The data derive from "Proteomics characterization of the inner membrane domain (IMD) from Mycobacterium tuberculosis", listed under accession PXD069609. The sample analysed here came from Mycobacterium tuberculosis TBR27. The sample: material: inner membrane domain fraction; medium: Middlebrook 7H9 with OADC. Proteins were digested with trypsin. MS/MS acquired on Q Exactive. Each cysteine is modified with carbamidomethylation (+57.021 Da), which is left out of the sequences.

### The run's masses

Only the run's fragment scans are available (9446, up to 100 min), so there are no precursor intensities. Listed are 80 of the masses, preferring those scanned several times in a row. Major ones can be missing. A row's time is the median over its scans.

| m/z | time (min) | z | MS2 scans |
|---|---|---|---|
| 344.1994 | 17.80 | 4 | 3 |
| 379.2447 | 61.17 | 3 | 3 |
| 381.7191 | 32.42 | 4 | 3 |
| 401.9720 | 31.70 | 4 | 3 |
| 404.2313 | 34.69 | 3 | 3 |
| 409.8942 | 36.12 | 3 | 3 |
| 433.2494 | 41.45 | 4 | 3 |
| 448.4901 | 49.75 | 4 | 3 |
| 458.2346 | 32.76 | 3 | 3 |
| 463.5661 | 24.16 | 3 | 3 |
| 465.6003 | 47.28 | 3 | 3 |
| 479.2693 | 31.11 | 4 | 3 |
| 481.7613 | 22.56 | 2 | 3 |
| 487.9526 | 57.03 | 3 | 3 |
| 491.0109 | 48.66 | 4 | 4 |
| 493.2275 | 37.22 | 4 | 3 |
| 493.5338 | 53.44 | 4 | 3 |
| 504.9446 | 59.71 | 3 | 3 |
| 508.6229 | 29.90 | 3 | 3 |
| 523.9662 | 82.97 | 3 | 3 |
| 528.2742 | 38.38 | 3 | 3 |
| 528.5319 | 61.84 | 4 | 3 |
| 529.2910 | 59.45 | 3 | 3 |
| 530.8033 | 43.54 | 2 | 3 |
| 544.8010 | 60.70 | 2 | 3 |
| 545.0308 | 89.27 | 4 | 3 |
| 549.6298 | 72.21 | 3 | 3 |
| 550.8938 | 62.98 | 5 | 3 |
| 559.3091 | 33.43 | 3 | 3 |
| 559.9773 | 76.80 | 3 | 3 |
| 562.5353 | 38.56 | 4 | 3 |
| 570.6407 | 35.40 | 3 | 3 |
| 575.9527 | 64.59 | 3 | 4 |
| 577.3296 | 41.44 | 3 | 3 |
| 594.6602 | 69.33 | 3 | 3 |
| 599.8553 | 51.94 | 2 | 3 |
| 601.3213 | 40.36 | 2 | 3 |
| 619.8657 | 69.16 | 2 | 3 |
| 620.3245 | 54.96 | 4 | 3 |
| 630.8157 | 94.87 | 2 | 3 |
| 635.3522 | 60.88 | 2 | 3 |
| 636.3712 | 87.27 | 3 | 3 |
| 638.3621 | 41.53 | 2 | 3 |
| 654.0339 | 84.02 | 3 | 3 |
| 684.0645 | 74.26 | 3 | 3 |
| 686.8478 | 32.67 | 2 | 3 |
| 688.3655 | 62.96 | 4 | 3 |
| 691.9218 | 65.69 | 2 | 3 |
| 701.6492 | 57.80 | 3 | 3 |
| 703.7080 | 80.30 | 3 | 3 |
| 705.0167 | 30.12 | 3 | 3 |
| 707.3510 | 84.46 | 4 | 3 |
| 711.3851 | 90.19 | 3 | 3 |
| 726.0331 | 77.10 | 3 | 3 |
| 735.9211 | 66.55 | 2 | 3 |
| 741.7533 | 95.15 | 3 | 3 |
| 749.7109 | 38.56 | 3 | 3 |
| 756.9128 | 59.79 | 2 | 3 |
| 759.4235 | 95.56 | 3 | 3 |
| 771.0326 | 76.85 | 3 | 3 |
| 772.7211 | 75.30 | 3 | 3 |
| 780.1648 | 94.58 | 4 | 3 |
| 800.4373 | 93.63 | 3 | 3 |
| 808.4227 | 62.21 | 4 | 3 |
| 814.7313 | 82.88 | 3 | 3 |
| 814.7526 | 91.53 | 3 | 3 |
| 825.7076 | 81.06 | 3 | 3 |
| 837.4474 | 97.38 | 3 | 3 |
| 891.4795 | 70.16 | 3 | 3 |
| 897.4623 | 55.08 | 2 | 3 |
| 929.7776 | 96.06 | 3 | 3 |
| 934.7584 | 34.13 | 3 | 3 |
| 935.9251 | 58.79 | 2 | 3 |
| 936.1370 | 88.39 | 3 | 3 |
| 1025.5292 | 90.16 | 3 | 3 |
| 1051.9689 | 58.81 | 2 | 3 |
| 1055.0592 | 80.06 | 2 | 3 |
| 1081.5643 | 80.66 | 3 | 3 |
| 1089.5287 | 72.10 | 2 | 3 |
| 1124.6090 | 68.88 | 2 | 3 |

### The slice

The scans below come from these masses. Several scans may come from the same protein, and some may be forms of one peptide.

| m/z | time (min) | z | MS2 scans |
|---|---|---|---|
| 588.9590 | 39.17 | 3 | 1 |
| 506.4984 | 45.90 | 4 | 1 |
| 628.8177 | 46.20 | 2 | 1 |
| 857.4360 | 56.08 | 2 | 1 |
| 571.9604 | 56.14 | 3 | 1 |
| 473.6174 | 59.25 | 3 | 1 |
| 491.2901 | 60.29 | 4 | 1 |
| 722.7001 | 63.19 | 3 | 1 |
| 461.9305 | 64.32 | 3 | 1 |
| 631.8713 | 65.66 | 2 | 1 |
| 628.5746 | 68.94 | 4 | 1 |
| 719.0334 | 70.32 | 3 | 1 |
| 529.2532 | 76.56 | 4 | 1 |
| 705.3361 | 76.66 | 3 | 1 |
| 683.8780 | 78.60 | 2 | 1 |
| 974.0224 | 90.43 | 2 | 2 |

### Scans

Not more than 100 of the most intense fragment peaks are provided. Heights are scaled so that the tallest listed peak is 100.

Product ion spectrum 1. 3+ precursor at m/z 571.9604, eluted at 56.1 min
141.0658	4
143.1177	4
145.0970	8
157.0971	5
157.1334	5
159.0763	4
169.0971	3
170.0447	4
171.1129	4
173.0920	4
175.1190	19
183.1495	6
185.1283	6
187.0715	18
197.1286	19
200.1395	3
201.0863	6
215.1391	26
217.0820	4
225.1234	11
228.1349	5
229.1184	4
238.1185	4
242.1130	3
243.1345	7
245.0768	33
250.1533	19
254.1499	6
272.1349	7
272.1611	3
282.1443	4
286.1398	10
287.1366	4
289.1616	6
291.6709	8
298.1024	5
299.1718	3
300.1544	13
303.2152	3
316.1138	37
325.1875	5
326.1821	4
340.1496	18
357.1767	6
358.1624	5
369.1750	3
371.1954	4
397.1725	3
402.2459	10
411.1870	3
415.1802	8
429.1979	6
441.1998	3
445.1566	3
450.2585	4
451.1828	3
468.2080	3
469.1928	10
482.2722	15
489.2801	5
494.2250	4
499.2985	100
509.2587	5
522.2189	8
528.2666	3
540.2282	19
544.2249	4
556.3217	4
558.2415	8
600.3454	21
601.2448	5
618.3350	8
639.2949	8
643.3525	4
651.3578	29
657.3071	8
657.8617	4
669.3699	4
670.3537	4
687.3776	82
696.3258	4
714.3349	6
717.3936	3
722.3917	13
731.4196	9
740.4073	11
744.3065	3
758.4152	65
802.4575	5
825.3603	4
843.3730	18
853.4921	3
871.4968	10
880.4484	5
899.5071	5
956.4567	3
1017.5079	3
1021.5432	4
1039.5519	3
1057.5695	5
Candidate: ELDEAVGEIASTPLNR
Chance of being right: 99%
Close rivals: none
Protein: Putative diacyglycerol O-acyltransferase Rv0221 (Rv0221, P9WKB7)
Interpreted peaks: 141.0658 (int. AS-H2O) | 143.1177 (int. AV-CO) | 157.0971 (int. VG) | 157.1334 (int. IA-CO) | 159.0763 (int. AS) | 171.1129 (int. AV) | 173.0920 (int. EA-CO) | 175.1190 (y1) | 185.1283 (int. IA) | 187.0715 (int. GE) | 200.1395 (int. LN-CO) | 201.0863 (int. EA) | 215.1391 (a2) | 217.0820 (int. DE-CO) | 225.1234 (b2-H2O) | 228.1349 (int. LN) | 229.1184 (int. LD) | 243.1345 (b2) | 245.0768 (int. DE) | 250.1533 (y4 2+) | 254.1499 (int. IAS-H2O) | 272.1349 (y2-NH3) | 272.1611 (int. IAS) | 282.1443 (int. EAV-H2O) | 286.1398 (int. VGE) | 289.1616 (y2) | 291.6709 (y5-H2O 2+) | 298.1024 (int. DEA-H2O) | 300.1544 (int. EAV) | 316.1138 (int. DEA) | 325.1875 (int. PLN) | 340.1496 (b3-H2O) | 357.1767 (int. EAVG) | 358.1624 (b3) | 371.1954 (y7-NH3 2+) | 402.2459 (y3) | 415.1802 (int. DEAV) | 429.1979 (int. LDEA) | 469.1928 (b4-H2O) | 482.2722 (y4-NH3) | 499.2985 (y4) | 540.2282 (b5-H2O) | 558.2415 (b5) | 600.3454 (y5) | 639.2949 (b6-H2O) | 657.3071 (b6) | 669.3699 (y6-H2O) | 670.3537 (y6-NH3) | 687.3776 (y6) | 696.3258 (b7-H2O) | 714.3349 (b7) | 740.4073 (y7-H2O) | 758.4152 (y7) | 825.3603 (b8-H2O) | 843.3730 (b8) | 853.4921 (y8-H2O) | 871.4968 (y8) | 956.4567 (b9) | 1039.5519 (y10-H2O) | 1057.5695 (y10)

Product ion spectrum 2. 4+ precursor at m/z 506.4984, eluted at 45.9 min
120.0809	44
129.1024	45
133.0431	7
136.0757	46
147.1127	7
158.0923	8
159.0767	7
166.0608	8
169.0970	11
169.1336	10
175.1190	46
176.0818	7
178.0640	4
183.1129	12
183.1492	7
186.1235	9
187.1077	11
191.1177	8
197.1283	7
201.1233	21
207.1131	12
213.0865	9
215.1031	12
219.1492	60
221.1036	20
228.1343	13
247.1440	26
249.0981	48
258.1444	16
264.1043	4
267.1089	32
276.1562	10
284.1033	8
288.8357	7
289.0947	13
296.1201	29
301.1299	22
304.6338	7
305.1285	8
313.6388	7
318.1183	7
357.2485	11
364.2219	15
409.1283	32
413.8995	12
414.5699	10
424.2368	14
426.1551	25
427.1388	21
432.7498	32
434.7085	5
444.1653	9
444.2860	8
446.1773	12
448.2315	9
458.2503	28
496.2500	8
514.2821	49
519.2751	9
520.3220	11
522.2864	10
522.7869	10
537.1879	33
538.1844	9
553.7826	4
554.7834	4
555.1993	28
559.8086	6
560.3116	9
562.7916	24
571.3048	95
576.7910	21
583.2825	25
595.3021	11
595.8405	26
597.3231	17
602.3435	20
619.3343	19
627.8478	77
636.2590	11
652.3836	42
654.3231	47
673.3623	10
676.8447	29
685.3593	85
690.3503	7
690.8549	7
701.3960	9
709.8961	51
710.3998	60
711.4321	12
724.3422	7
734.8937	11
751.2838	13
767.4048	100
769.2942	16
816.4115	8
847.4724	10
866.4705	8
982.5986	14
Candidate: EHCQVDLNYHIRPWR
Chance of being right: 99%
Close rivals: none
Protein: Putative diacyglycerol O-acyltransferase Rv0221 (Rv0221, P9WKB7)
Interpreted peaks: 133.0431 (Imm-C(cam)) | 136.0757 (Imm-Y) | 158.0923 (y1-NH3) | 175.1190 (y1) | 187.1077 (int. VD-CO) | 215.1031 (int. VD) | 228.1343 (int. QV) | 249.0981 (b2-H2O) | 267.1089 (b2) | 288.8357 (y6 3+) | 289.0947 (int. CQ) | 301.1299 (int. YH) | 364.2219 (y5 2+) | 409.1283 (b3-H2O) | 424.2368 (y6-NH3 2+) | 426.1551 (int. HCQ) | 427.1388 (b3) | 432.7498 (y6 2+) | 458.2503 (y3) | 514.2821 (y7 2+) | 537.1879 (b4-H2O) | 538.1844 (b4-H2O M+1) | 555.1993 (b4) | 562.7916 (y8-NH3 2+) | 571.3048 (y8 2+) | 597.3231 (y4-NH3) | 619.3343 (y9-NH3 2+) | 627.8478 (y9 2+) | 636.2590 (b5-H2O) | 676.8447 (y10-NH3 2+) | 685.3593 (y10 2+) | 734.8937 (y11 2+) | 751.2838 (b6-H2O) | 769.2942 (b6) | 847.4724 (y6-NH3)
Apparently also in the isolation window: YAYHPLAVSASPIK/3 at m/z 506.28, with 147.1127 (y1) | 357.2485 (y3) | 444.2860 (y4) | 602.3435 (y6) | 816.4115 (b7) | 982.5986 (y10)

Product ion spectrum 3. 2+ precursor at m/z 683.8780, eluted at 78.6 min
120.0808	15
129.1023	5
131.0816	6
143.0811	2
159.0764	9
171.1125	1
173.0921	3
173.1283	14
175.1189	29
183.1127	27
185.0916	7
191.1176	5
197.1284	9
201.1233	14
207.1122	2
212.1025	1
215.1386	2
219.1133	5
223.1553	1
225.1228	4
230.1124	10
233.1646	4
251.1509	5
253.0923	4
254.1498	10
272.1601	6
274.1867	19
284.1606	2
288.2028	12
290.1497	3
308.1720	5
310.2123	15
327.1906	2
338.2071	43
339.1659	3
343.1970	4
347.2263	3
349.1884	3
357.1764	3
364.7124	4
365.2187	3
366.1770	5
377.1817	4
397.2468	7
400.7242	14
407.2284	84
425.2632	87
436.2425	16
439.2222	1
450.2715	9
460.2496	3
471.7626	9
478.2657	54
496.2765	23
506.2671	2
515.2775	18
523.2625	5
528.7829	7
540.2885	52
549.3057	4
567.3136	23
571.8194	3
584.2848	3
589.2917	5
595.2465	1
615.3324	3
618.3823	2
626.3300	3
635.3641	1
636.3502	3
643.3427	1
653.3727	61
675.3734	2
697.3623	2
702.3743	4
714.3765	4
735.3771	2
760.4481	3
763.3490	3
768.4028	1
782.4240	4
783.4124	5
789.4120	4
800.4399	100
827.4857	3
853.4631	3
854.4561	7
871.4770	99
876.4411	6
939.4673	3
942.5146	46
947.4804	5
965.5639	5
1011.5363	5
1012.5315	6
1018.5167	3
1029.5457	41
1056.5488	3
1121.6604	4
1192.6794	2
Candidate: [Gln->pyro-Glu]-QLLSAAFIDHLR
Chance of being right: 99%
Close rivals: none
Protein: Putative diacyglycerol O-acyltransferase Rv0221 (Rv0221, P9WKB7)
Interpreted peaks: 120.0808 (Imm-F) | 131.0816 (int. SA-CO) | 143.0811 (int. AA) | 159.0764 (int. SA) | 173.1283 (int. LS-CO) | 175.1189 (y1) | 183.1127 (int. LS-H2O) | 191.1176 (int. AF-CO) | 197.1284 (a2) | 201.1233 (int. LS) | 207.1122 (b2-H2O) | 212.1025 (int. SAA-H2O) | 219.1133 (int. AF) | 225.1228 (b2) | 230.1124 (int. SAA) | 253.0923 (int. DH) | 254.1498 (int. LSA-H2O) | 272.1601 (int. LSA) | 288.2028 (y2) | 290.1497 (int. AAF) | 310.2123 (a3) | 338.2071 (b3) | 343.1970 (int. LSAA) | 366.1770 (int. IDH) | 377.1817 (int. SAAF) | 400.7242 (y6 2+) | 407.2284 (b4-H2O) | 425.2632 (y3) | 436.2425 (y7 2+) | 471.7626 (y8 2+) | 478.2657 (b5-H2O) | 496.2765 (b5) | 506.2671 (y9-H2O 2+) | 515.2775 (y9 2+) | 523.2625 (y4-NH3) | 540.2885 (y4) | 549.3057 (b6-H2O) | 567.3136 (b6) | 571.8194 (y10 2+) | 635.3641 (y5-H2O) | 636.3502 (y5-NH3) | 653.3727 (y5) | 697.3623 (b7-NH3) | 714.3765 (b7) | 782.4240 (y6-H2O) | 783.4124 (y6-NH3) | 800.4399 (y6) | 853.4631 (y7-H2O) | 854.4561 (y7-NH3) | 871.4770 (y7) | 1011.5363 (y9-H2O) | 1012.5315 (y9-H2O M+1) | 1029.5457 (y9)
Apparently also in the isolation window: HIHVQLVNDLNGTTVAAASSIEADVR/4 at m/z 683.36, with 251.1509 (b2) | 274.1867 (y2) | 460.2496 (y4) | 589.2917 (y5) | 615.3324 (b5) | 702.3743 (y6) | 789.4120 (y7) | 827.4857 (b7) | 876.4411 (y8) | 947.4804 (y9) | 1018.5167 (y10) | 1056.5488 (b9)

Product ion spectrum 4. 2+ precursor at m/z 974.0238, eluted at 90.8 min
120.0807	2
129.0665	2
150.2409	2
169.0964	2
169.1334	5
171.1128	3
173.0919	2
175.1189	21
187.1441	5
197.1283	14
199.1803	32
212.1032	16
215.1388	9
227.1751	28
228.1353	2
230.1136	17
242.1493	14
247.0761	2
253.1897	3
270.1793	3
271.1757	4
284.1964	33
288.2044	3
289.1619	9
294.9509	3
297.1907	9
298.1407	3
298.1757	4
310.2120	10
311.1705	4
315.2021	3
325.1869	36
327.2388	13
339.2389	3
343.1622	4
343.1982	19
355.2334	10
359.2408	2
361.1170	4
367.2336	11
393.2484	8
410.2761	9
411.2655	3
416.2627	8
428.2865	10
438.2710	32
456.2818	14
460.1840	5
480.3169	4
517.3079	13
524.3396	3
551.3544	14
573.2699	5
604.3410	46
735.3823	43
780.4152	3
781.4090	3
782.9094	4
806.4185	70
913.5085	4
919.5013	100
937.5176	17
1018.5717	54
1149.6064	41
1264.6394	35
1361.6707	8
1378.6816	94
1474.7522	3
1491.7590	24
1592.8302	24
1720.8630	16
Candidate: LLGATINDMVLAMSTGALR
Chance of being right: 99%
Close rivals: none
Protein: Putative diacyglycerol O-acyltransferase Rv0221 (Rv0221, P9WKB7)
Interpreted peaks: 129.0665 (int. GA) | 171.1128 (int. LG) | 173.0919 (int. AT) | 175.1189 (y1) | 187.1441 (int. TI-CO) | 197.1283 (int. TI-H2O) | 199.1803 (a2) | 212.1032 (int. GAT-H2O) | 215.1388 (int. TI) | 227.1751 (b2) | 228.1353 (int. IN) | 230.1136 (int. GAT) | 242.1493 (int. LGA) | 247.0761 (int. DM) | 271.1757 (y2-NH3) | 284.1964 (b3) | 288.2044 (y2) | 327.2388 (a4) | 343.1622 (int. IND) | 343.1982 (int. LGAT) | 355.2334 (b4) | 359.2408 (y3) | 361.1170 (int. NDM) | 416.2627 (y4) | 428.2865 (a5) | 438.2710 (b5-H2O) | 456.2818 (b5) | 460.1840 (int. NDMV) | 517.3079 (y5) | 551.3544 (b6-H2O) | 604.3410 (y6) | 735.3823 (y7) | 781.4090 (b8-NH3) | 806.4185 (y8) | 919.5013 (y9) | 1018.5717 (y10) | 1149.6064 (y11) | 1264.6394 (y12) | 1378.6816 (y13) | 1491.7590 (y14) | 1720.8630 (y17)

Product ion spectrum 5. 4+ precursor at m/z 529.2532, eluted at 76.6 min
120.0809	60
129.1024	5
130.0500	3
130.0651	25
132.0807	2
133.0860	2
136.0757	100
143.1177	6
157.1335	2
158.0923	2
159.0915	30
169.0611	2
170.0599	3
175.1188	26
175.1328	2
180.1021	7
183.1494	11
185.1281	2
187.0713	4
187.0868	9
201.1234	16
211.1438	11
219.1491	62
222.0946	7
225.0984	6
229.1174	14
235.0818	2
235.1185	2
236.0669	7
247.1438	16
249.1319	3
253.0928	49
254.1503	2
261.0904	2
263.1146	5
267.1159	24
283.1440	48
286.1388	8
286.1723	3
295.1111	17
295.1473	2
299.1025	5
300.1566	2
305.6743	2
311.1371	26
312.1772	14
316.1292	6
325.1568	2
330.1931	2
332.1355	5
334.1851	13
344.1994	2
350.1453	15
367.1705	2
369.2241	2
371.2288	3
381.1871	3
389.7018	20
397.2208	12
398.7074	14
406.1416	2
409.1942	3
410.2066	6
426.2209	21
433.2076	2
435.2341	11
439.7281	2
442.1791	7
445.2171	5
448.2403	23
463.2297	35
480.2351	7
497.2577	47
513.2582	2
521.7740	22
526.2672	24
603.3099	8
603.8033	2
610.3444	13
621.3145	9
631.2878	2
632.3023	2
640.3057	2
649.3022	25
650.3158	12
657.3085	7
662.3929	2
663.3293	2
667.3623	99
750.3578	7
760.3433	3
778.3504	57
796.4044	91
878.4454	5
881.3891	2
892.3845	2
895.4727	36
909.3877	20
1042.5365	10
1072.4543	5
Candidate: DHPLWEMYFVEGLANHR
Chance of being right: 99%
Close rivals: none
Protein: Putative diacyglycerol O-acyltransferase Rv0221 (Rv0221, P9WKB7)
Interpreted peaks: 120.0809 (Imm-F) | 136.0757 (Imm-Y) | 157.1335 (int. LA-CO) | 158.0923 (y1-NH3) | 159.0915 (Imm-W) | 169.0611 (int. EG-H2O) | 175.1188 (y1) | 183.1494 (int. PL-CO) | 185.1281 (int. LA) | 187.0713 (int. EG) | 201.1234 (int. VE-CO) | 211.1438 (int. PL) | 219.1491 (int. FV-CO) | 225.0984 (a2) | 229.1174 (int. VE) | 235.0818 (b2-H2O) | 235.1185 (int. HP) | 247.1438 (int. FV) | 249.1319 (y4 2+) | 253.0928 (b2) | 261.0904 (int. EM) | 267.1159 (int. MY-CO) | 283.1440 (int. YF-CO) | 286.1388 (int. VEG) | 295.1111 (int. MY) | 295.1473 (y2-NH3) | 300.1566 (int. EGL) | 305.6743 (y5 2+) | 311.1371 (int. YF) | 312.1772 (y2) | 316.1292 (int. WE) | 325.1568 (b5 2+) | 332.1355 (b3-H2O) | 334.1851 (y6 2+) | 350.1453 (b3) | 389.7018 (y7-H2O 2+) | 397.2208 (int. PLW) | 398.7074 (y7 2+) | 409.1942 (y3-NH3) | 410.2066 (int. YFV) | 426.2209 (y3) | 433.2076 (int. FVEG) | 435.2341 (a4) | 439.7281 (y8-NH3 2+) | 442.1791 (int. MYF) | 445.2171 (b4-H2O) | 448.2403 (y8 2+) | 463.2297 (b4) | 480.2351 (y4-NH3) | 497.2577 (y4) | 513.2582 (y9-NH3 2+) | 521.7740 (y9 2+) | 526.2672 (int. PLWE) | 603.3099 (y10 2+) | 603.8033 (y10 2+ M+1) | 610.3444 (y5) | 621.3145 (a5) | 649.3022 (b5) | 650.3158 (b5 M+1) | 657.3085 (int. PLWEM) | 667.3623 (y6) | 750.3578 (a6) | 760.3433 (b6-H2O) | 778.3504 (b6) | 796.4044 (y7) | 878.4454 (y8-NH3) | 881.3891 (a7) | 895.4727 (y8) | 909.3877 (b7) | 1042.5365 (y9) | 1072.4543 (b8)

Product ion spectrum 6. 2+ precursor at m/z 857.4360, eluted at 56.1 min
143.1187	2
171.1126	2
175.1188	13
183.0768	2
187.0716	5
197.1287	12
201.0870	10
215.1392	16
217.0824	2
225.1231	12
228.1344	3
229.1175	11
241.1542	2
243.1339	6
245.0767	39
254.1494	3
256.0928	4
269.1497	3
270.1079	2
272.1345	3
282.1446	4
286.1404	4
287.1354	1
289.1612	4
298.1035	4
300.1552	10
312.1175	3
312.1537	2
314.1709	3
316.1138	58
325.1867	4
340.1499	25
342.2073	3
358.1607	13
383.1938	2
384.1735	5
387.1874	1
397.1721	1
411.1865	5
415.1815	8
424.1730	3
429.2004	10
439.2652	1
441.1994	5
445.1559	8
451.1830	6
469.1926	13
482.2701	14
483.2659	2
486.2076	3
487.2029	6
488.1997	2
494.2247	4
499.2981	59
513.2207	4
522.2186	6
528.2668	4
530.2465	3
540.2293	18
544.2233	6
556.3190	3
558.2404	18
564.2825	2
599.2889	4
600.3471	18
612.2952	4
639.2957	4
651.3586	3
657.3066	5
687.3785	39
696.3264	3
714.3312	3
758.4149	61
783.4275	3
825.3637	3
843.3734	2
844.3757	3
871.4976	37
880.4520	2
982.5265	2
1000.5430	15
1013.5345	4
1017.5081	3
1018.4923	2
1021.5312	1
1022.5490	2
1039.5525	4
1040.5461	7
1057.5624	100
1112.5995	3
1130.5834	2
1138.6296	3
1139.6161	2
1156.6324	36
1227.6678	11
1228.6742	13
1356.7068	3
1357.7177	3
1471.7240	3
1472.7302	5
The same neutral mass as scan 1, in a different charge state and at about the same time. Shared peaks include that scan's y1, y2, y4, y5, y6, y7, y8 and y10.
Candidate: ELDEAVGEIASTPLNR
Chance of being right: 99%
Close rivals: none
Protein: Putative diacyglycerol O-acyltransferase Rv0221 (Rv0221, P9WKB7)
Interpreted peaks: 143.1187 (int. AV-CO) | 171.1126 (int. AV) | 175.1188 (y1) | 183.0768 (int. EA-H2O) | 187.0716 (int. GE) | 201.0870 (int. EA) | 215.1392 (a2) | 217.0824 (int. DE-CO) | 225.1231 (b2-H2O) | 228.1344 (int. LN) | 229.1175 (int. LD) | 243.1339 (b2) | 245.0767 (int. DE) | 272.1345 (y2-NH3) | 282.1446 (int. EAV-H2O) | 286.1404 (int. VGE) | 289.1612 (y2) | 298.1035 (int. DEA-H2O) | 300.1552 (int. EAV) | 314.1709 (int. EIA) | 316.1138 (int. DEA) | 325.1867 (int. PLN) | 340.1499 (b3-H2O) | 358.1607 (b3) | 415.1815 (int. DEAV) | 429.2004 (int. LDEA) | 469.1926 (b4-H2O) | 482.2701 (y4-NH3) | 483.2659 (y4-NH3 M+1) | 487.2029 (b4) | 488.1997 (b4 M+1) | 499.2981 (y4) | 530.2465 (a5) | 540.2293 (b5-H2O) | 558.2404 (b5) | 600.3471 (y5) | 639.2957 (b6-H2O) | 657.3066 (b6) | 687.3785 (y6) | 696.3264 (b7-H2O) | 714.3312 (b7) | 758.4149 (y7) | 825.3637 (b8-H2O) | 843.3734 (b8) | 871.4976 (y8) | 982.5265 (y9-H2O) | 1000.5430 (y9) | 1039.5525 (y10-H2O) | 1040.5461 (y10-NH3) | 1057.5624 (y10) | 1138.6296 (y11-H2O) | 1139.6161 (y11-H2O M+1) | 1156.6324 (y11) | 1227.6678 (y12) | 1228.6742 (y12 M+1) | 1356.7068 (y13) | 1357.7177 (y13 M+1)

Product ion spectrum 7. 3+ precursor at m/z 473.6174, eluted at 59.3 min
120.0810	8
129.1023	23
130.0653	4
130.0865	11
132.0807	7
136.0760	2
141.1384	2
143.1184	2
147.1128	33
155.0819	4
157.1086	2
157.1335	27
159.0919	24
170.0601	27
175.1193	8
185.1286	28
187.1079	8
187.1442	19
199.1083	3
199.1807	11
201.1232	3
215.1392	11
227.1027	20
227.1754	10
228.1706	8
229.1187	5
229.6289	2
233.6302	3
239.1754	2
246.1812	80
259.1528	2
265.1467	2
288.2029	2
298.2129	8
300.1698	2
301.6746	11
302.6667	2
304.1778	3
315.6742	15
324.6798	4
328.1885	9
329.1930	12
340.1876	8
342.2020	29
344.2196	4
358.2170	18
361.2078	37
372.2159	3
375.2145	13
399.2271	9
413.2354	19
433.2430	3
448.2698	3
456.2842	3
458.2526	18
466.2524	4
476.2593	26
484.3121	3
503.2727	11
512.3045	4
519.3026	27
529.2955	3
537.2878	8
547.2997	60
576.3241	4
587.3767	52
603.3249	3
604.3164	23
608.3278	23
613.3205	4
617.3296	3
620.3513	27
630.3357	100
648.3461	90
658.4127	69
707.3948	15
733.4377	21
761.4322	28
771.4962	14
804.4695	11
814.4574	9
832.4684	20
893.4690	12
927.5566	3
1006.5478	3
Candidate: RFATATLALIDVK
Chance of being right: 99%
Close rivals: none
Protein: Putative diacyglycerol O-acyltransferase Rv0221 (Rv0221, P9WKB7)
Interpreted peaks: 120.0810 (Imm-F) | 129.1023 (y1-H2O) | 130.0865 (y1-NH3) | 147.1128 (y1) | 157.1335 (int. LA-CO) | 185.1286 (int. LA) | 187.1442 (int. TL-CO) | 199.1807 (int. LI-CO) | 201.1232 (int. ID-CO) | 215.1392 (int. TL) | 227.1754 (int. LI) | 228.1706 (y2-H2O) | 229.1187 (int. ID) | 229.6289 (b4-H2O 2+) | 246.1812 (y2) | 265.1467 (b5-H2O 2+) | 298.2129 (int. LAL) | 304.1778 (b2) | 315.6742 (b6-H2O 2+) | 324.6798 (b6 2+) | 328.1885 (int. IDV) | 342.2020 (int. LID) | 361.2078 (y3) | 372.2159 (b7-H2O 2+) | 375.2145 (b3) | 413.2354 (int. ALID) | 448.2698 (a4) | 456.2842 (y4-H2O) | 458.2526 (b4-H2O) | 476.2593 (b4) | 519.3026 (a5) | 547.2997 (b5) | 587.3767 (y5) | 620.3513 (a6) | 630.3357 (b6-H2O) | 648.3461 (b6) | 658.4127 (y6) | 733.4377 (a7) | 761.4322 (b7) | 771.4962 (y7) | 804.4695 (a8) | 814.4574 (b8-H2O) | 832.4684 (b8)

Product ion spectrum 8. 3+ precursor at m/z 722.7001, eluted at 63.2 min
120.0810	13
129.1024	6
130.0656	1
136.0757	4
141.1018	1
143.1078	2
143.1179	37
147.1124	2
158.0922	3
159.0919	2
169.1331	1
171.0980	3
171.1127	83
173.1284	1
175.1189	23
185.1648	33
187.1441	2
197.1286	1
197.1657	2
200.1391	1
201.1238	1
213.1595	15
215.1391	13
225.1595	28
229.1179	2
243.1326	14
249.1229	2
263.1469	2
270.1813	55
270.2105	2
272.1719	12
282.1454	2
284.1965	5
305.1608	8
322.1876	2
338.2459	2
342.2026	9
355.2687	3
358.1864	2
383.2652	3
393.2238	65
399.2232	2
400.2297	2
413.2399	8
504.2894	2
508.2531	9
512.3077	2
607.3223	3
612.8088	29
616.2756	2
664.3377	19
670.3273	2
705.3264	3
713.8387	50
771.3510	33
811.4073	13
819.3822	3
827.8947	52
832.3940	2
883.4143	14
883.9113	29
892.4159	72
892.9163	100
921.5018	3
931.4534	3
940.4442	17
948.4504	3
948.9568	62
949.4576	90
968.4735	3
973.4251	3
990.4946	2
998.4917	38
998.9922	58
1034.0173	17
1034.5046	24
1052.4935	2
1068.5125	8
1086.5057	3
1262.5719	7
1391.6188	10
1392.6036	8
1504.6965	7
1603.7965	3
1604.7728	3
Candidate: VAVIELDSDRQEFGVDAFR
Chance of being right: 99%
Close rivals: none
Protein: Putative diacyglycerol O-acyltransferase Rv0221 (Rv0221, P9WKB7)
Interpreted peaks: 120.0810 (Imm-F) | 143.1179 (a2) | 158.0922 (y1-NH3) | 171.1127 (b2) | 175.1189 (y1) | 185.1648 (int. VI-CO) | 201.1238 (int. LD-CO) | 213.1595 (int. VI) | 215.1391 (int. IE-CO) | 229.1179 (int. LD) | 243.1326 (int. IE) | 270.1813 (b3) | 284.1965 (int. AVI) | 305.1608 (y2-NH3) | 322.1876 (y2) | 342.2026 (int. VIE) | 355.2687 (a4) | 383.2652 (b4) | 393.2238 (y3) | 413.2399 (int. AVIE) | 508.2531 (y4) | 512.3077 (b5) | 607.3223 (y5) | 612.8088 (y10 2+) | 664.3377 (y6) | 670.3273 (y11 2+) | 705.3264 (y12-NH3 2+) | 713.8387 (y12 2+) | 771.3510 (y13 2+) | 811.4073 (y7) | 819.3822 (y14-NH3 2+) | 827.8947 (y14 2+) | 883.4143 (y15-H2O 2+) | 892.4159 (y15 2+) | 892.9163 (y15 2+ M+1) | 940.4442 (y8) | 948.9568 (y16 2+) | 949.4576 (y16 2+ M+1) | 998.4917 (y17 2+) | 998.9922 (y17 2+ M+1) | 1034.0173 (y18 2+) | 1034.5046 (y18 2+ M+1) | 1068.5125 (y9)

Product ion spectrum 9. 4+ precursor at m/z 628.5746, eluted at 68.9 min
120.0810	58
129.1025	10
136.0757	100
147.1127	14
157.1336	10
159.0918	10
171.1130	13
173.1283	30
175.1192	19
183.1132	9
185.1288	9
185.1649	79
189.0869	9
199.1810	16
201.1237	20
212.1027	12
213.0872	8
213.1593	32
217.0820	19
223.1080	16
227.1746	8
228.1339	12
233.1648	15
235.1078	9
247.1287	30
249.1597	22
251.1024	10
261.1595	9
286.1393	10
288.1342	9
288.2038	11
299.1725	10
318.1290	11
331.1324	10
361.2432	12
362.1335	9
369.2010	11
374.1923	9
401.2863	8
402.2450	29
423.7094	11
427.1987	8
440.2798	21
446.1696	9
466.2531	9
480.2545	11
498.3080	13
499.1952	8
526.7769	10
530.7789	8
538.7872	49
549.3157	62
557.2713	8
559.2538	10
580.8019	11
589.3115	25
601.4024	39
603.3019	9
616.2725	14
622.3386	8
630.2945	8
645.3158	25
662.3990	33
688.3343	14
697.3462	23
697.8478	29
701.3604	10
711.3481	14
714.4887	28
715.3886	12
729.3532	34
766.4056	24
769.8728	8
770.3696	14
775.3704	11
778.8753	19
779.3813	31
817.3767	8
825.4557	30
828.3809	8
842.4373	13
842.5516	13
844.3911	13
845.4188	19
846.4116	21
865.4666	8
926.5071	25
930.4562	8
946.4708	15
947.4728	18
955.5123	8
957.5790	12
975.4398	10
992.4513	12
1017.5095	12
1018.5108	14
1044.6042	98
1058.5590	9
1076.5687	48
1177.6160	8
Candidate: LSGWDAVLLYSETPNVHMHTLK
Chance of being right: 99%
Close rivals: none
Protein: Putative diacyglycerol O-acyltransferase Rv0221 (Rv0221, P9WKB7)
Interpreted peaks: 129.1025 (y1-H2O) | 136.0757 (Imm-Y) | 147.1127 (y1) | 159.0918 (Imm-W) | 173.1283 (a2) | 183.1132 (b2-H2O) | 201.1237 (b2) | 286.1393 (int. DAV) | 318.1290 (int. SET) | 361.2432 (y3) | 446.1696 (int. SGWD) | 498.3080 (y4) | 538.7872 (y9 2+) | 557.2713 (y14 3+) | 559.2538 (b5) | 580.8019 (y10-NH3 2+) | 589.3115 (y10 2+) | 630.2945 (b6) | 645.3158 (y11-NH3 2+) | 688.3343 (y12-H2O 2+) | 697.3462 (y12 2+) | 697.8478 (y12 2+ M+1) | 701.3604 (a7) | 711.3481 (b7-H2O) | 729.3532 (b7) | 766.4056 (y6) | 769.8728 (y13-H2O 2+) | 770.3696 (y13-NH3 2+) | 778.8753 (y13 2+) | 779.3813 (y13 2+ M+1) | 842.4373 (b8) | 865.4666 (y7) | 955.5123 (b9) | 1058.5590 (y9-H2O) | 1076.5687 (y9) | 1177.6160 (y10)

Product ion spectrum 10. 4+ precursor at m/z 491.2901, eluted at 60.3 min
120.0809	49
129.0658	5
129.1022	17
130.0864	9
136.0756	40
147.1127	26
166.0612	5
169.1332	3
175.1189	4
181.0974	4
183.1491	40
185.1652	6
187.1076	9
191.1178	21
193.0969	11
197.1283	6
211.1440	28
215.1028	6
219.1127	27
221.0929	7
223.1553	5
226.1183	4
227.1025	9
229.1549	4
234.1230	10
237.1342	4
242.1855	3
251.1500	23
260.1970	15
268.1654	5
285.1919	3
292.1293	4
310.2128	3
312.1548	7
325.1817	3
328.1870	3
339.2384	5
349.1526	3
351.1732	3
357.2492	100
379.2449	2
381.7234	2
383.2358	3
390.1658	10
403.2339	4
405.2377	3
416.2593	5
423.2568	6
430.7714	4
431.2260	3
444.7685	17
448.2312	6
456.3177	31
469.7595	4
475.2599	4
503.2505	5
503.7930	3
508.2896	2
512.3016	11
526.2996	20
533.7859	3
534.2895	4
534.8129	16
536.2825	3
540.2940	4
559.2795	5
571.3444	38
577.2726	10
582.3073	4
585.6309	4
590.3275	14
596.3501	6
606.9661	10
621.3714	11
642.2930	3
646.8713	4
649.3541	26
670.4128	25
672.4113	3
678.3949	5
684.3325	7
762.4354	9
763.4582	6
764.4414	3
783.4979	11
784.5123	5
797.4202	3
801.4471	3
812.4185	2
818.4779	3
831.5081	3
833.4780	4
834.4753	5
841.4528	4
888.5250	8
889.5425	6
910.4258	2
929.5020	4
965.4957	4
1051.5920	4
Candidate: LHKLEPLGYQLVDVPLK
Chance of being right: 99%
Close rivals: none
Protein: Putative diacyglycerol O-acyltransferase Rv0221 (Rv0221, P9WKB7)
Interpreted peaks: 129.1022 (y1-H2O) | 130.0864 (y1-NH3) | 136.0756 (Imm-Y) | 147.1127 (y1) | 169.1332 (int. VP-CO) | 183.1491 (int. PL-CO) | 187.1076 (int. VD-CO) | 193.0969 (int. GY-CO) | 197.1283 (int. VP) | 211.1440 (int. PL) | 215.1028 (int. VD) | 221.0929 (int. GY) | 223.1553 (a2) | 227.1025 (int. EP) | 242.1855 (y2-H2O) | 251.1500 (b2) | 260.1970 (y2) | 268.1654 (int. PLG) | 292.1293 (int. YQ) | 310.2128 (int. VPL) | 312.1548 (int. DVP) | 328.1870 (int. LVD) | 339.2384 (y3-H2O) | 349.1526 (int. GYQ) | 357.2492 (y3) | 379.2449 (b3) | 416.2593 (b7 2+) | 431.2260 (int. PLGY) | 444.7685 (b8 2+) | 456.3177 (y4) | 508.2896 (int. HKLE) | 526.2996 (b9 2+) | 559.2795 (int. PLGYQ) | 571.3444 (y5) | 590.3275 (b10 2+) | 621.3714 (b5) | 646.8713 (b11 2+) | 670.4128 (y6) | 783.4979 (y7) | 784.5123 (y7 M+1) | 831.5081 (b7) | 888.5250 (b8) | 889.5425 (b8 M+1) | 1051.5920 (b9)

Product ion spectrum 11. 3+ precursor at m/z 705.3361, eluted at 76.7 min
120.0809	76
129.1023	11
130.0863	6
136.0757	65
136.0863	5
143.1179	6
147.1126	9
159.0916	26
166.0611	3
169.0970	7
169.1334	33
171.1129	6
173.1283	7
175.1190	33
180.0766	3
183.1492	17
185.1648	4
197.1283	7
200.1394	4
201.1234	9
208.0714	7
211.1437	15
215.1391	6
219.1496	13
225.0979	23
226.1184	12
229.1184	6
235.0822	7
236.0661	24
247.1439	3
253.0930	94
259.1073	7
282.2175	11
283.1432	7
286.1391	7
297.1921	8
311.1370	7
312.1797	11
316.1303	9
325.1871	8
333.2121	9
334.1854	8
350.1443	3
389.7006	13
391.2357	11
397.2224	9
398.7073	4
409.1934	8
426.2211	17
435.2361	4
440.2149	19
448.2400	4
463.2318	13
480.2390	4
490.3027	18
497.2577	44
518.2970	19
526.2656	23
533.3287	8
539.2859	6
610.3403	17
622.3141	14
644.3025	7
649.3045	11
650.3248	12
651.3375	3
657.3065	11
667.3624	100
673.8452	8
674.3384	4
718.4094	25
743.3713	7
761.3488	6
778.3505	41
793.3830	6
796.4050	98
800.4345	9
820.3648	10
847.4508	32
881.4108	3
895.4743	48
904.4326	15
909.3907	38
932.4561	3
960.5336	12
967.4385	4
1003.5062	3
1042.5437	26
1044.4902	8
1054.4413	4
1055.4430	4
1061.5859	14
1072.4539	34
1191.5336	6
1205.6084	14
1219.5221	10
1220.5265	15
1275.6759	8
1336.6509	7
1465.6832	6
Same neutral mass as scan 5, in a different charge state and at about the same time. The peaks in common include that scan's y5, y6, y6 2+, y7, y7 2+, y8, y8 2+ and y9.
Candidate: DHPLWEMYFVEGLANHR
Chance of being right: 99%
Close rivals: none
Protein: Putative diacyglycerol O-acyltransferase Rv0221 (Rv0221, P9WKB7)
Interpreted peaks: 120.0809 (Imm-F) | 136.0757 (Imm-Y) | 143.1179 (int. GL-CO) | 159.0916 (Imm-W) | 171.1129 (int. GL) | 175.1190 (y1) | 183.1492 (int. PL-CO) | 201.1234 (int. VE-CO) | 211.1437 (int. PL) | 219.1496 (int. FV-CO) | 225.0979 (a2) | 229.1184 (int. VE) | 235.0822 (b2-H2O) | 247.1439 (int. FV) | 253.0930 (b2) | 283.1432 (int. YF-CO) | 286.1391 (int. VEG) | 311.1370 (int. YF) | 312.1797 (y2) | 316.1303 (int. WE) | 334.1854 (y6 2+) | 350.1443 (b3) | 389.7006 (y7-H2O 2+) | 397.2224 (int. PLW) | 398.7073 (y7 2+) | 409.1934 (y3-NH3) | 426.2211 (y3) | 435.2361 (a4) | 448.2400 (y8 2+) | 463.2318 (b4) | 497.2577 (y4) | 526.2656 (int. PLWE) | 610.3403 (y5) | 649.3045 (b5) | 657.3065 (int. PLWEM) | 667.3624 (y6) | 778.3505 (b6) | 796.4050 (y7) | 820.3648 (int. PLWEMY) | 895.4743 (y8) | 909.3907 (b7) | 1042.5437 (y9) | 1054.4413 (b8-H2O) | 1055.4430 (b8-H2O M+1) | 1072.4539 (b8) | 1191.5336 (a9) | 1205.6084 (y10) | 1219.5221 (b9) | 1220.5265 (b9 M+1) | 1336.6509 (y11) | 1465.6832 (y12)

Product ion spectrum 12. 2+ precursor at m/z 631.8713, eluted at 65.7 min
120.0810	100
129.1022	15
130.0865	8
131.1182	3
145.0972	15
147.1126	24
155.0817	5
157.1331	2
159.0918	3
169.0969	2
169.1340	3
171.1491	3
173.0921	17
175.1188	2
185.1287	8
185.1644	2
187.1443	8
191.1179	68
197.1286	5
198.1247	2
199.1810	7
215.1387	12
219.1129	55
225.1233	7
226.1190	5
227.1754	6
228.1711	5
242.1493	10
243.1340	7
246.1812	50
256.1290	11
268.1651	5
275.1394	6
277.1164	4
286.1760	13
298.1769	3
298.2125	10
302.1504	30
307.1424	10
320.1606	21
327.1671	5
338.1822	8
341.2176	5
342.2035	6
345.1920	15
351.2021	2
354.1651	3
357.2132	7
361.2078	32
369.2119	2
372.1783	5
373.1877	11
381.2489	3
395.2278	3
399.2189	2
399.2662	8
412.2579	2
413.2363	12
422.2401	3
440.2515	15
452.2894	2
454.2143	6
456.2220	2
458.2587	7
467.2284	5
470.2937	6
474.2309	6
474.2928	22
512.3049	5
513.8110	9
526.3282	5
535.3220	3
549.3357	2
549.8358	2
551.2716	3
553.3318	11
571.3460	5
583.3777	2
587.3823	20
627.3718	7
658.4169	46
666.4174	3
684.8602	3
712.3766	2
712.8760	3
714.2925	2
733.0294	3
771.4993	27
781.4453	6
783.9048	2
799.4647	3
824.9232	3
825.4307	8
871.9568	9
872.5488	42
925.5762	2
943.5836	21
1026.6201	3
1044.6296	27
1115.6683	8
Against scan 7, the neutral mass is about 156.10 Da lighter. Shared peaks include that scan's y1, y2, y3, y5, y6 and y7. Shifted by that mass: that scan's b3 to 219.1129 (b2 here), b4 to 320.1606 (b3 here).
Candidate: FATATLALIDVK
Chance of being right: 99%
Close rivals: none
Protein: Putative diacyglycerol O-acyltransferase Rv0221 (Rv0221, P9WKB7)
Interpreted peaks: 120.0810 (Imm-F) | 129.1022 (y1-H2O) | 130.0865 (y1-NH3) | 145.0972 (int. AT-CO) | 147.1126 (y1) | 155.0817 (int. AT-H2O) | 157.1331 (int. LA-CO) | 173.0921 (int. AT) | 185.1287 (int. LA) | 187.1443 (int. TL-CO) | 191.1179 (a2) | 197.1286 (int. TL-H2O) | 199.1810 (int. LI-CO) | 215.1387 (int. TL) | 219.1129 (b2) | 227.1754 (int. LI) | 228.1711 (y2-H2O) | 246.1812 (y2) | 268.1651 (int. ATL-H2O) | 286.1760 (int. ATL) | 298.2125 (int. LAL) | 302.1504 (b3-H2O) | 320.1606 (b3) | 342.2035 (int. LID) | 357.2132 (int. ATLA) | 361.2078 (y3) | 373.1877 (b4-H2O) | 399.2662 (int. TLAL) | 413.2363 (int. ALID) | 474.2309 (b5-H2O) | 474.2928 (y4) | 513.8110 (y10-H2O 2+) | 549.3357 (y11-H2O 2+) | 549.8358 (y11-H2O 2+ M+1) | 587.3823 (y5) | 658.4169 (y6) | 771.4993 (y7) | 872.5488 (y8) | 925.5762 (y9-H2O) | 943.5836 (y9) | 1026.6201 (y10-H2O) | 1044.6296 (y10) | 1115.6683 (y11)

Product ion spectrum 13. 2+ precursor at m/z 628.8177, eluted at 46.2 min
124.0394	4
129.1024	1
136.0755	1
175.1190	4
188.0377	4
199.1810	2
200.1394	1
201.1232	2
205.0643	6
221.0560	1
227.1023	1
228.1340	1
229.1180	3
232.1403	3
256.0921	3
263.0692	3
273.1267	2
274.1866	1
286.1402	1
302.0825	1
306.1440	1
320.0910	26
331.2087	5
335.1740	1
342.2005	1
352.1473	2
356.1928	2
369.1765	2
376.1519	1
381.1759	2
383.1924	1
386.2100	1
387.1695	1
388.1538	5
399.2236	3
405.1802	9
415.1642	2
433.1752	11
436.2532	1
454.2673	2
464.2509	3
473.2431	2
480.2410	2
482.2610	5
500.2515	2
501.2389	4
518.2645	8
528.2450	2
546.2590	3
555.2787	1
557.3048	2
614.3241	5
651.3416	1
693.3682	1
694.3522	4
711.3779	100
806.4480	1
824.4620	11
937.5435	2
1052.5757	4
Candidate: GM[Oxidation]DLLPGPEVGR
Chance of being right: 99%
Close rivals: none
Protein: Putative diacyglycerol O-acyltransferase Rv0221 (Rv0221, P9WKB7)
Interpreted peaks: 175.1190 (y1) | 201.1232 (int. DL-CO) | 205.0643 (b2) | 227.1023 (int. PE) | 229.1180 (int. DL) | 232.1403 (y2) | 256.0921 (b3-CH4SO) | 263.0692 (int. M[Oxidation]D) | 286.1402 (int. EVG) | 302.0825 (b3-H2O) | 320.0910 (b3) | 331.2087 (y3) | 342.2005 (int. DLL) | 356.1928 (y7 2+) | 369.1765 (b4-CH4SO) | 376.1519 (int. M[Oxidation]DL) | 381.1759 (int. PGPE) | 383.1924 (int. GPEV) | 405.1802 (a4) | 415.1642 (b4-H2O) | 433.1752 (b4) | 480.2410 (int. PGPEV) | 482.2610 (b5-CH4SO) | 518.2645 (a5) | 528.2450 (b5-H2O) | 546.2590 (b5) | 557.3048 (y5) | 614.3241 (y6) | 693.3682 (y7-H2O) | 694.3522 (y7-NH3) | 711.3779 (y7) | 806.4480 (y8-H2O) | 824.4620 (y8) | 937.5435 (y9) | 1052.5757 (y10)

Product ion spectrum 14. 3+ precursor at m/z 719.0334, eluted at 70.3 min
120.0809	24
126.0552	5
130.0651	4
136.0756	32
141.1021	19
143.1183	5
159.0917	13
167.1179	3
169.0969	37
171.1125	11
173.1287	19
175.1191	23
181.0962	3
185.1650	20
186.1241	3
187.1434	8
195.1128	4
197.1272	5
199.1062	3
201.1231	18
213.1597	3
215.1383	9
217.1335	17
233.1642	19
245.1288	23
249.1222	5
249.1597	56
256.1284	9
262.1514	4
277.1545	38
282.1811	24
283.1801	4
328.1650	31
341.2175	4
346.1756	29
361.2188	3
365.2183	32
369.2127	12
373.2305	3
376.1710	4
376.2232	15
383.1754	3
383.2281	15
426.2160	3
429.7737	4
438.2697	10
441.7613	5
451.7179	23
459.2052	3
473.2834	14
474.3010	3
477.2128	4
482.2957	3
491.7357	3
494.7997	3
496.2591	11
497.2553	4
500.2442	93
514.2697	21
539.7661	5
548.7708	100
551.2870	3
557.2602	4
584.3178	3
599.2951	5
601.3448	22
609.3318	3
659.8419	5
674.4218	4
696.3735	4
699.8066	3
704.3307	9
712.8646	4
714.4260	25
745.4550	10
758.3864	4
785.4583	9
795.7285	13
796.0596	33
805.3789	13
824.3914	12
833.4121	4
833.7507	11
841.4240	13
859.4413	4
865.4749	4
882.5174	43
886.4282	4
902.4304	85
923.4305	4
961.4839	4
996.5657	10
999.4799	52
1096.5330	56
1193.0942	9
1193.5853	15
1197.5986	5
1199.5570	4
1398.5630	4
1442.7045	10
Candidate: LSPALTMPFTPPPTFMNHR
Chance of being right: 99%
Close rivals: none
Protein: Putative diacyglycerol O-acyltransferase Rv0221 (Rv0221, P9WKB7)
Interpreted peaks: 120.0809 (Imm-F) | 173.1287 (a2) | 175.1191 (y1) | 201.1231 (b2) | 256.1284 (int. SPA) | 282.1811 (int. PAL) | 283.1801 (int. PAL M+1) | 328.1650 (int. LTM-H2O) | 341.2175 (a4) | 346.1756 (int. LTM) | 369.2127 (b4) | 376.1710 (int. MPF) | 383.2281 (int. PALT) | 426.2160 (y3) | 451.7179 (y7 2+) | 477.2128 (int. TMPF) | 482.2957 (b5) | 491.7357 (y8-NH3 2+) | 500.2442 (y8 2+) | 514.2697 (int. PALTM) | 539.7661 (y9-H2O 2+) | 548.7708 (y9 2+) | 557.2602 (y4) | 599.2951 (y10 2+) | 696.3735 (b7-H2O) | 704.3307 (y5) | 805.3789 (y6) | 902.4304 (y7) | 999.4799 (y8) | 1096.5330 (y9)

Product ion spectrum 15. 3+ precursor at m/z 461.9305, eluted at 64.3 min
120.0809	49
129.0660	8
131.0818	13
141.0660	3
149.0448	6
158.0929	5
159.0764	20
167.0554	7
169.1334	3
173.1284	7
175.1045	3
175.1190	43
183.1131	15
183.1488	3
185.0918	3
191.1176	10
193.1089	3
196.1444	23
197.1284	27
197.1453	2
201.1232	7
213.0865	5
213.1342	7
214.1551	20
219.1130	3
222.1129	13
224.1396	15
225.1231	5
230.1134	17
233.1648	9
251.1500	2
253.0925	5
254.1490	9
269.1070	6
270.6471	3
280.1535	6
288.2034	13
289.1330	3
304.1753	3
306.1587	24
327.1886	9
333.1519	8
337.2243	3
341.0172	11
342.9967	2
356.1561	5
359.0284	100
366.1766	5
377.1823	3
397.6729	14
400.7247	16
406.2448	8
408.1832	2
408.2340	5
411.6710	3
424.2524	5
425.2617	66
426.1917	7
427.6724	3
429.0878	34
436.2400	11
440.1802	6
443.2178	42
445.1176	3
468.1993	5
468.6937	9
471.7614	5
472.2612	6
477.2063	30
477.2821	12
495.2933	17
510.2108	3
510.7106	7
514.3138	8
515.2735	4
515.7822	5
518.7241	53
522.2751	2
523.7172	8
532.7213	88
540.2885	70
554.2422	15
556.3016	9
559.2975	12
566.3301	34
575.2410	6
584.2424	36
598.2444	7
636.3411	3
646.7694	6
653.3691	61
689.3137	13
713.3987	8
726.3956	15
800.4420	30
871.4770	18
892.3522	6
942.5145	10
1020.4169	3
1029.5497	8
Compared with scan 3, this peptide measures about 17.03 Da heavier. The peaks in common include that scan's y5, y6, y6 2+, y7, y7 2+, y8 2+, y9 and y9 2+.
Candidate: QLLSAAFIDHLR
Chance of being right: 99%
Close rivals: none
Protein: Putative diacyglycerol O-acyltransferase Rv0221 (Rv0221, P9WKB7)
Interpreted peaks: 120.0809 (Imm-F) | 158.0929 (y1-NH3) | 175.1190 (y1) | 213.1342 (y3 2+) | 214.1551 (a2) | 224.1396 (b2-H2O) | 225.1231 (b2-NH3) | 230.1134 (int. SAA) | 270.6471 (y4 2+) | 288.2034 (y2) | 327.1886 (y5 2+) | 337.2243 (b3-H2O) | 366.1766 (int. IDH) | 377.1823 (int. SAAF) | 400.7247 (y6 2+) | 408.2340 (y3-NH3) | 424.2524 (b4-H2O) | 425.2617 (y3) | 436.2400 (y7 2+) | 471.7614 (y8 2+) | 472.2612 (y8 2+ M+1) | 495.2933 (b5-H2O) | 515.2735 (y9 2+) | 515.7822 (y9 2+ M+1) | 522.2751 (y4-H2O) | 540.2885 (y4) | 566.3301 (b6-H2O) | 636.3411 (y5-NH3) | 653.3691 (y5) | 713.3987 (b7-H2O) | 800.4420 (y6) | 871.4770 (y7) | 942.5145 (y8) | 1029.5497 (y9)

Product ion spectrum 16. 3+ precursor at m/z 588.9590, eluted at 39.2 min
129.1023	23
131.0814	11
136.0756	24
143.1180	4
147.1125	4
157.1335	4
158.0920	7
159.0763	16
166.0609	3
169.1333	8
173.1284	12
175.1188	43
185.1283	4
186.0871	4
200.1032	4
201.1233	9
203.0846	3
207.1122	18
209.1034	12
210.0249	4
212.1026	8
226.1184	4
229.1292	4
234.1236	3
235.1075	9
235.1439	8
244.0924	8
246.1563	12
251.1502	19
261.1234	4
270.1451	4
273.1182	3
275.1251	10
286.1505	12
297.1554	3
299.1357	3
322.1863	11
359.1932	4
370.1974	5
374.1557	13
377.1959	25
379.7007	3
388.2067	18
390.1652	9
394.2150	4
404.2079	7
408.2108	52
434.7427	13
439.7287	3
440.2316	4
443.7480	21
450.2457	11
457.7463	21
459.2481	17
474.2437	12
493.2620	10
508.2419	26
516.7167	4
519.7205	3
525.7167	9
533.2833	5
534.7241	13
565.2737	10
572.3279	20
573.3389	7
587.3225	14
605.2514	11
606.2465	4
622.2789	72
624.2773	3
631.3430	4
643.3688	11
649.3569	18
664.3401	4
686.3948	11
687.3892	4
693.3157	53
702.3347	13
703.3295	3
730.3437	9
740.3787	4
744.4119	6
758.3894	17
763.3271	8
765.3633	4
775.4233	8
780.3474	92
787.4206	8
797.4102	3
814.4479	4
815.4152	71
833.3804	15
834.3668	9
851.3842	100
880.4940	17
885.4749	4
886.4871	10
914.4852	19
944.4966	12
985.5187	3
Candidate: IHHALADGVASANMMAR
Chance of being right: 99%
Close rivals: none
Protein: Putative diacyglycerol O-acyltransferase Rv0221 (Rv0221, P9WKB7)
Interpreted peaks: 131.0814 (int. AS-CO) | 157.1335 (int. AL-CO) | 158.0920 (y1-NH3) | 159.0763 (int. AS) | 175.1188 (y1) | 185.1283 (int. AL) | 186.0871 (int. AN) | 203.0846 (int. MA) | 209.1034 (int. HA) | 229.1292 (y2-NH3) | 244.0924 (int. ADG) | 246.1563 (y2) | 251.1502 (b2) | 273.1182 (int. SAN) | 275.1251 (int. HH) | 322.1863 (b6 2+) | 370.1974 (b3-H2O) | 377.1959 (y3) | 379.7007 (b7 2+) | 388.2067 (b3) | 408.2108 (b8 2+) | 457.7463 (b9 2+) | 459.2481 (b4) | 493.2620 (b10 2+) | 508.2419 (y4) | 572.3279 (b5) | 573.3389 (b5 M+1) | 605.2514 (y5-NH3) | 606.2465 (y5-NH3 M+1) | 622.2789 (y5) | 643.3688 (b6) | 693.3157 (y6) | 740.3787 (b7-H2O) | 758.3894 (b7) | 763.3271 (y7-NH3) | 780.3474 (y7) | 787.4206 (a8) | 797.4102 (b8-H2O) | 815.4152 (b8) | 833.3804 (y8-H2O) | 834.3668 (y8-NH3) | 851.3842 (y8) | 886.4871 (a9) | 914.4852 (b9) | 985.5187 (b10)

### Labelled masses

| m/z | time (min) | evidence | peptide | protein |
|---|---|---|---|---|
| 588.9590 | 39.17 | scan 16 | IHHALADGVASANMMAR | Rv0221 |
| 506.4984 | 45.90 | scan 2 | EHCQVDLNYHIRPWR | Rv0221 |
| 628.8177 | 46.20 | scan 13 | GM[Oxidation]DLLPGPEVGR | Rv0221 |
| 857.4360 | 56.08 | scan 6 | ELDEAVGEIASTPLNR | Rv0221 |
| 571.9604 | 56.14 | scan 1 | ELDEAVGEIASTPLNR | Rv0221 |
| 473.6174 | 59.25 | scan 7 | RFATATLALIDVK | Rv0221 |
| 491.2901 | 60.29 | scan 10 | LHKLEPLGYQLVDVPLK | Rv0221 |
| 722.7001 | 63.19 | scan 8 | VAVIELDSDRQEFGVDAFR | Rv0221 |
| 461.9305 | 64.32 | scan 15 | QLLSAAFIDHLR | Rv0221 |
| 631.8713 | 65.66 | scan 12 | FATATLALIDVK | Rv0221 |
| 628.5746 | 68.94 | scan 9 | LSGWDAVLLYSETPNVHMHTLK | Rv0221 |
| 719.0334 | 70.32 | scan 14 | LSPALTMPFTPPPTFMNHR | Rv0221 |
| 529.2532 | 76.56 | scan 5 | DHPLWEMYFVEGLANHR | Rv0221 |
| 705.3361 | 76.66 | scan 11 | DHPLWEMYFVEGLANHR | Rv0221 |
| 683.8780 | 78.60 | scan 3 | [Gln->pyro-Glu]-QLLSAAFIDHLR | Rv0221 |
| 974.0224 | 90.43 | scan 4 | LLGATINDMVLAMSTGALR | Rv0221 |

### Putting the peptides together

- Scans 1, 2, 3, 4, 5, 6, 7, 8, 9, 10, 11, 12, 13, 14, 15 and 16: 13 peptides of Putative diacyglycerol O-acyltransferase Rv0221 (Rv0221, P9WKB7). These scans cover residues 4-44, 51-67, 75-89, 98-130, 137-165, 176-187, 213-231, 237-249 and 254-272 of its 469 residues.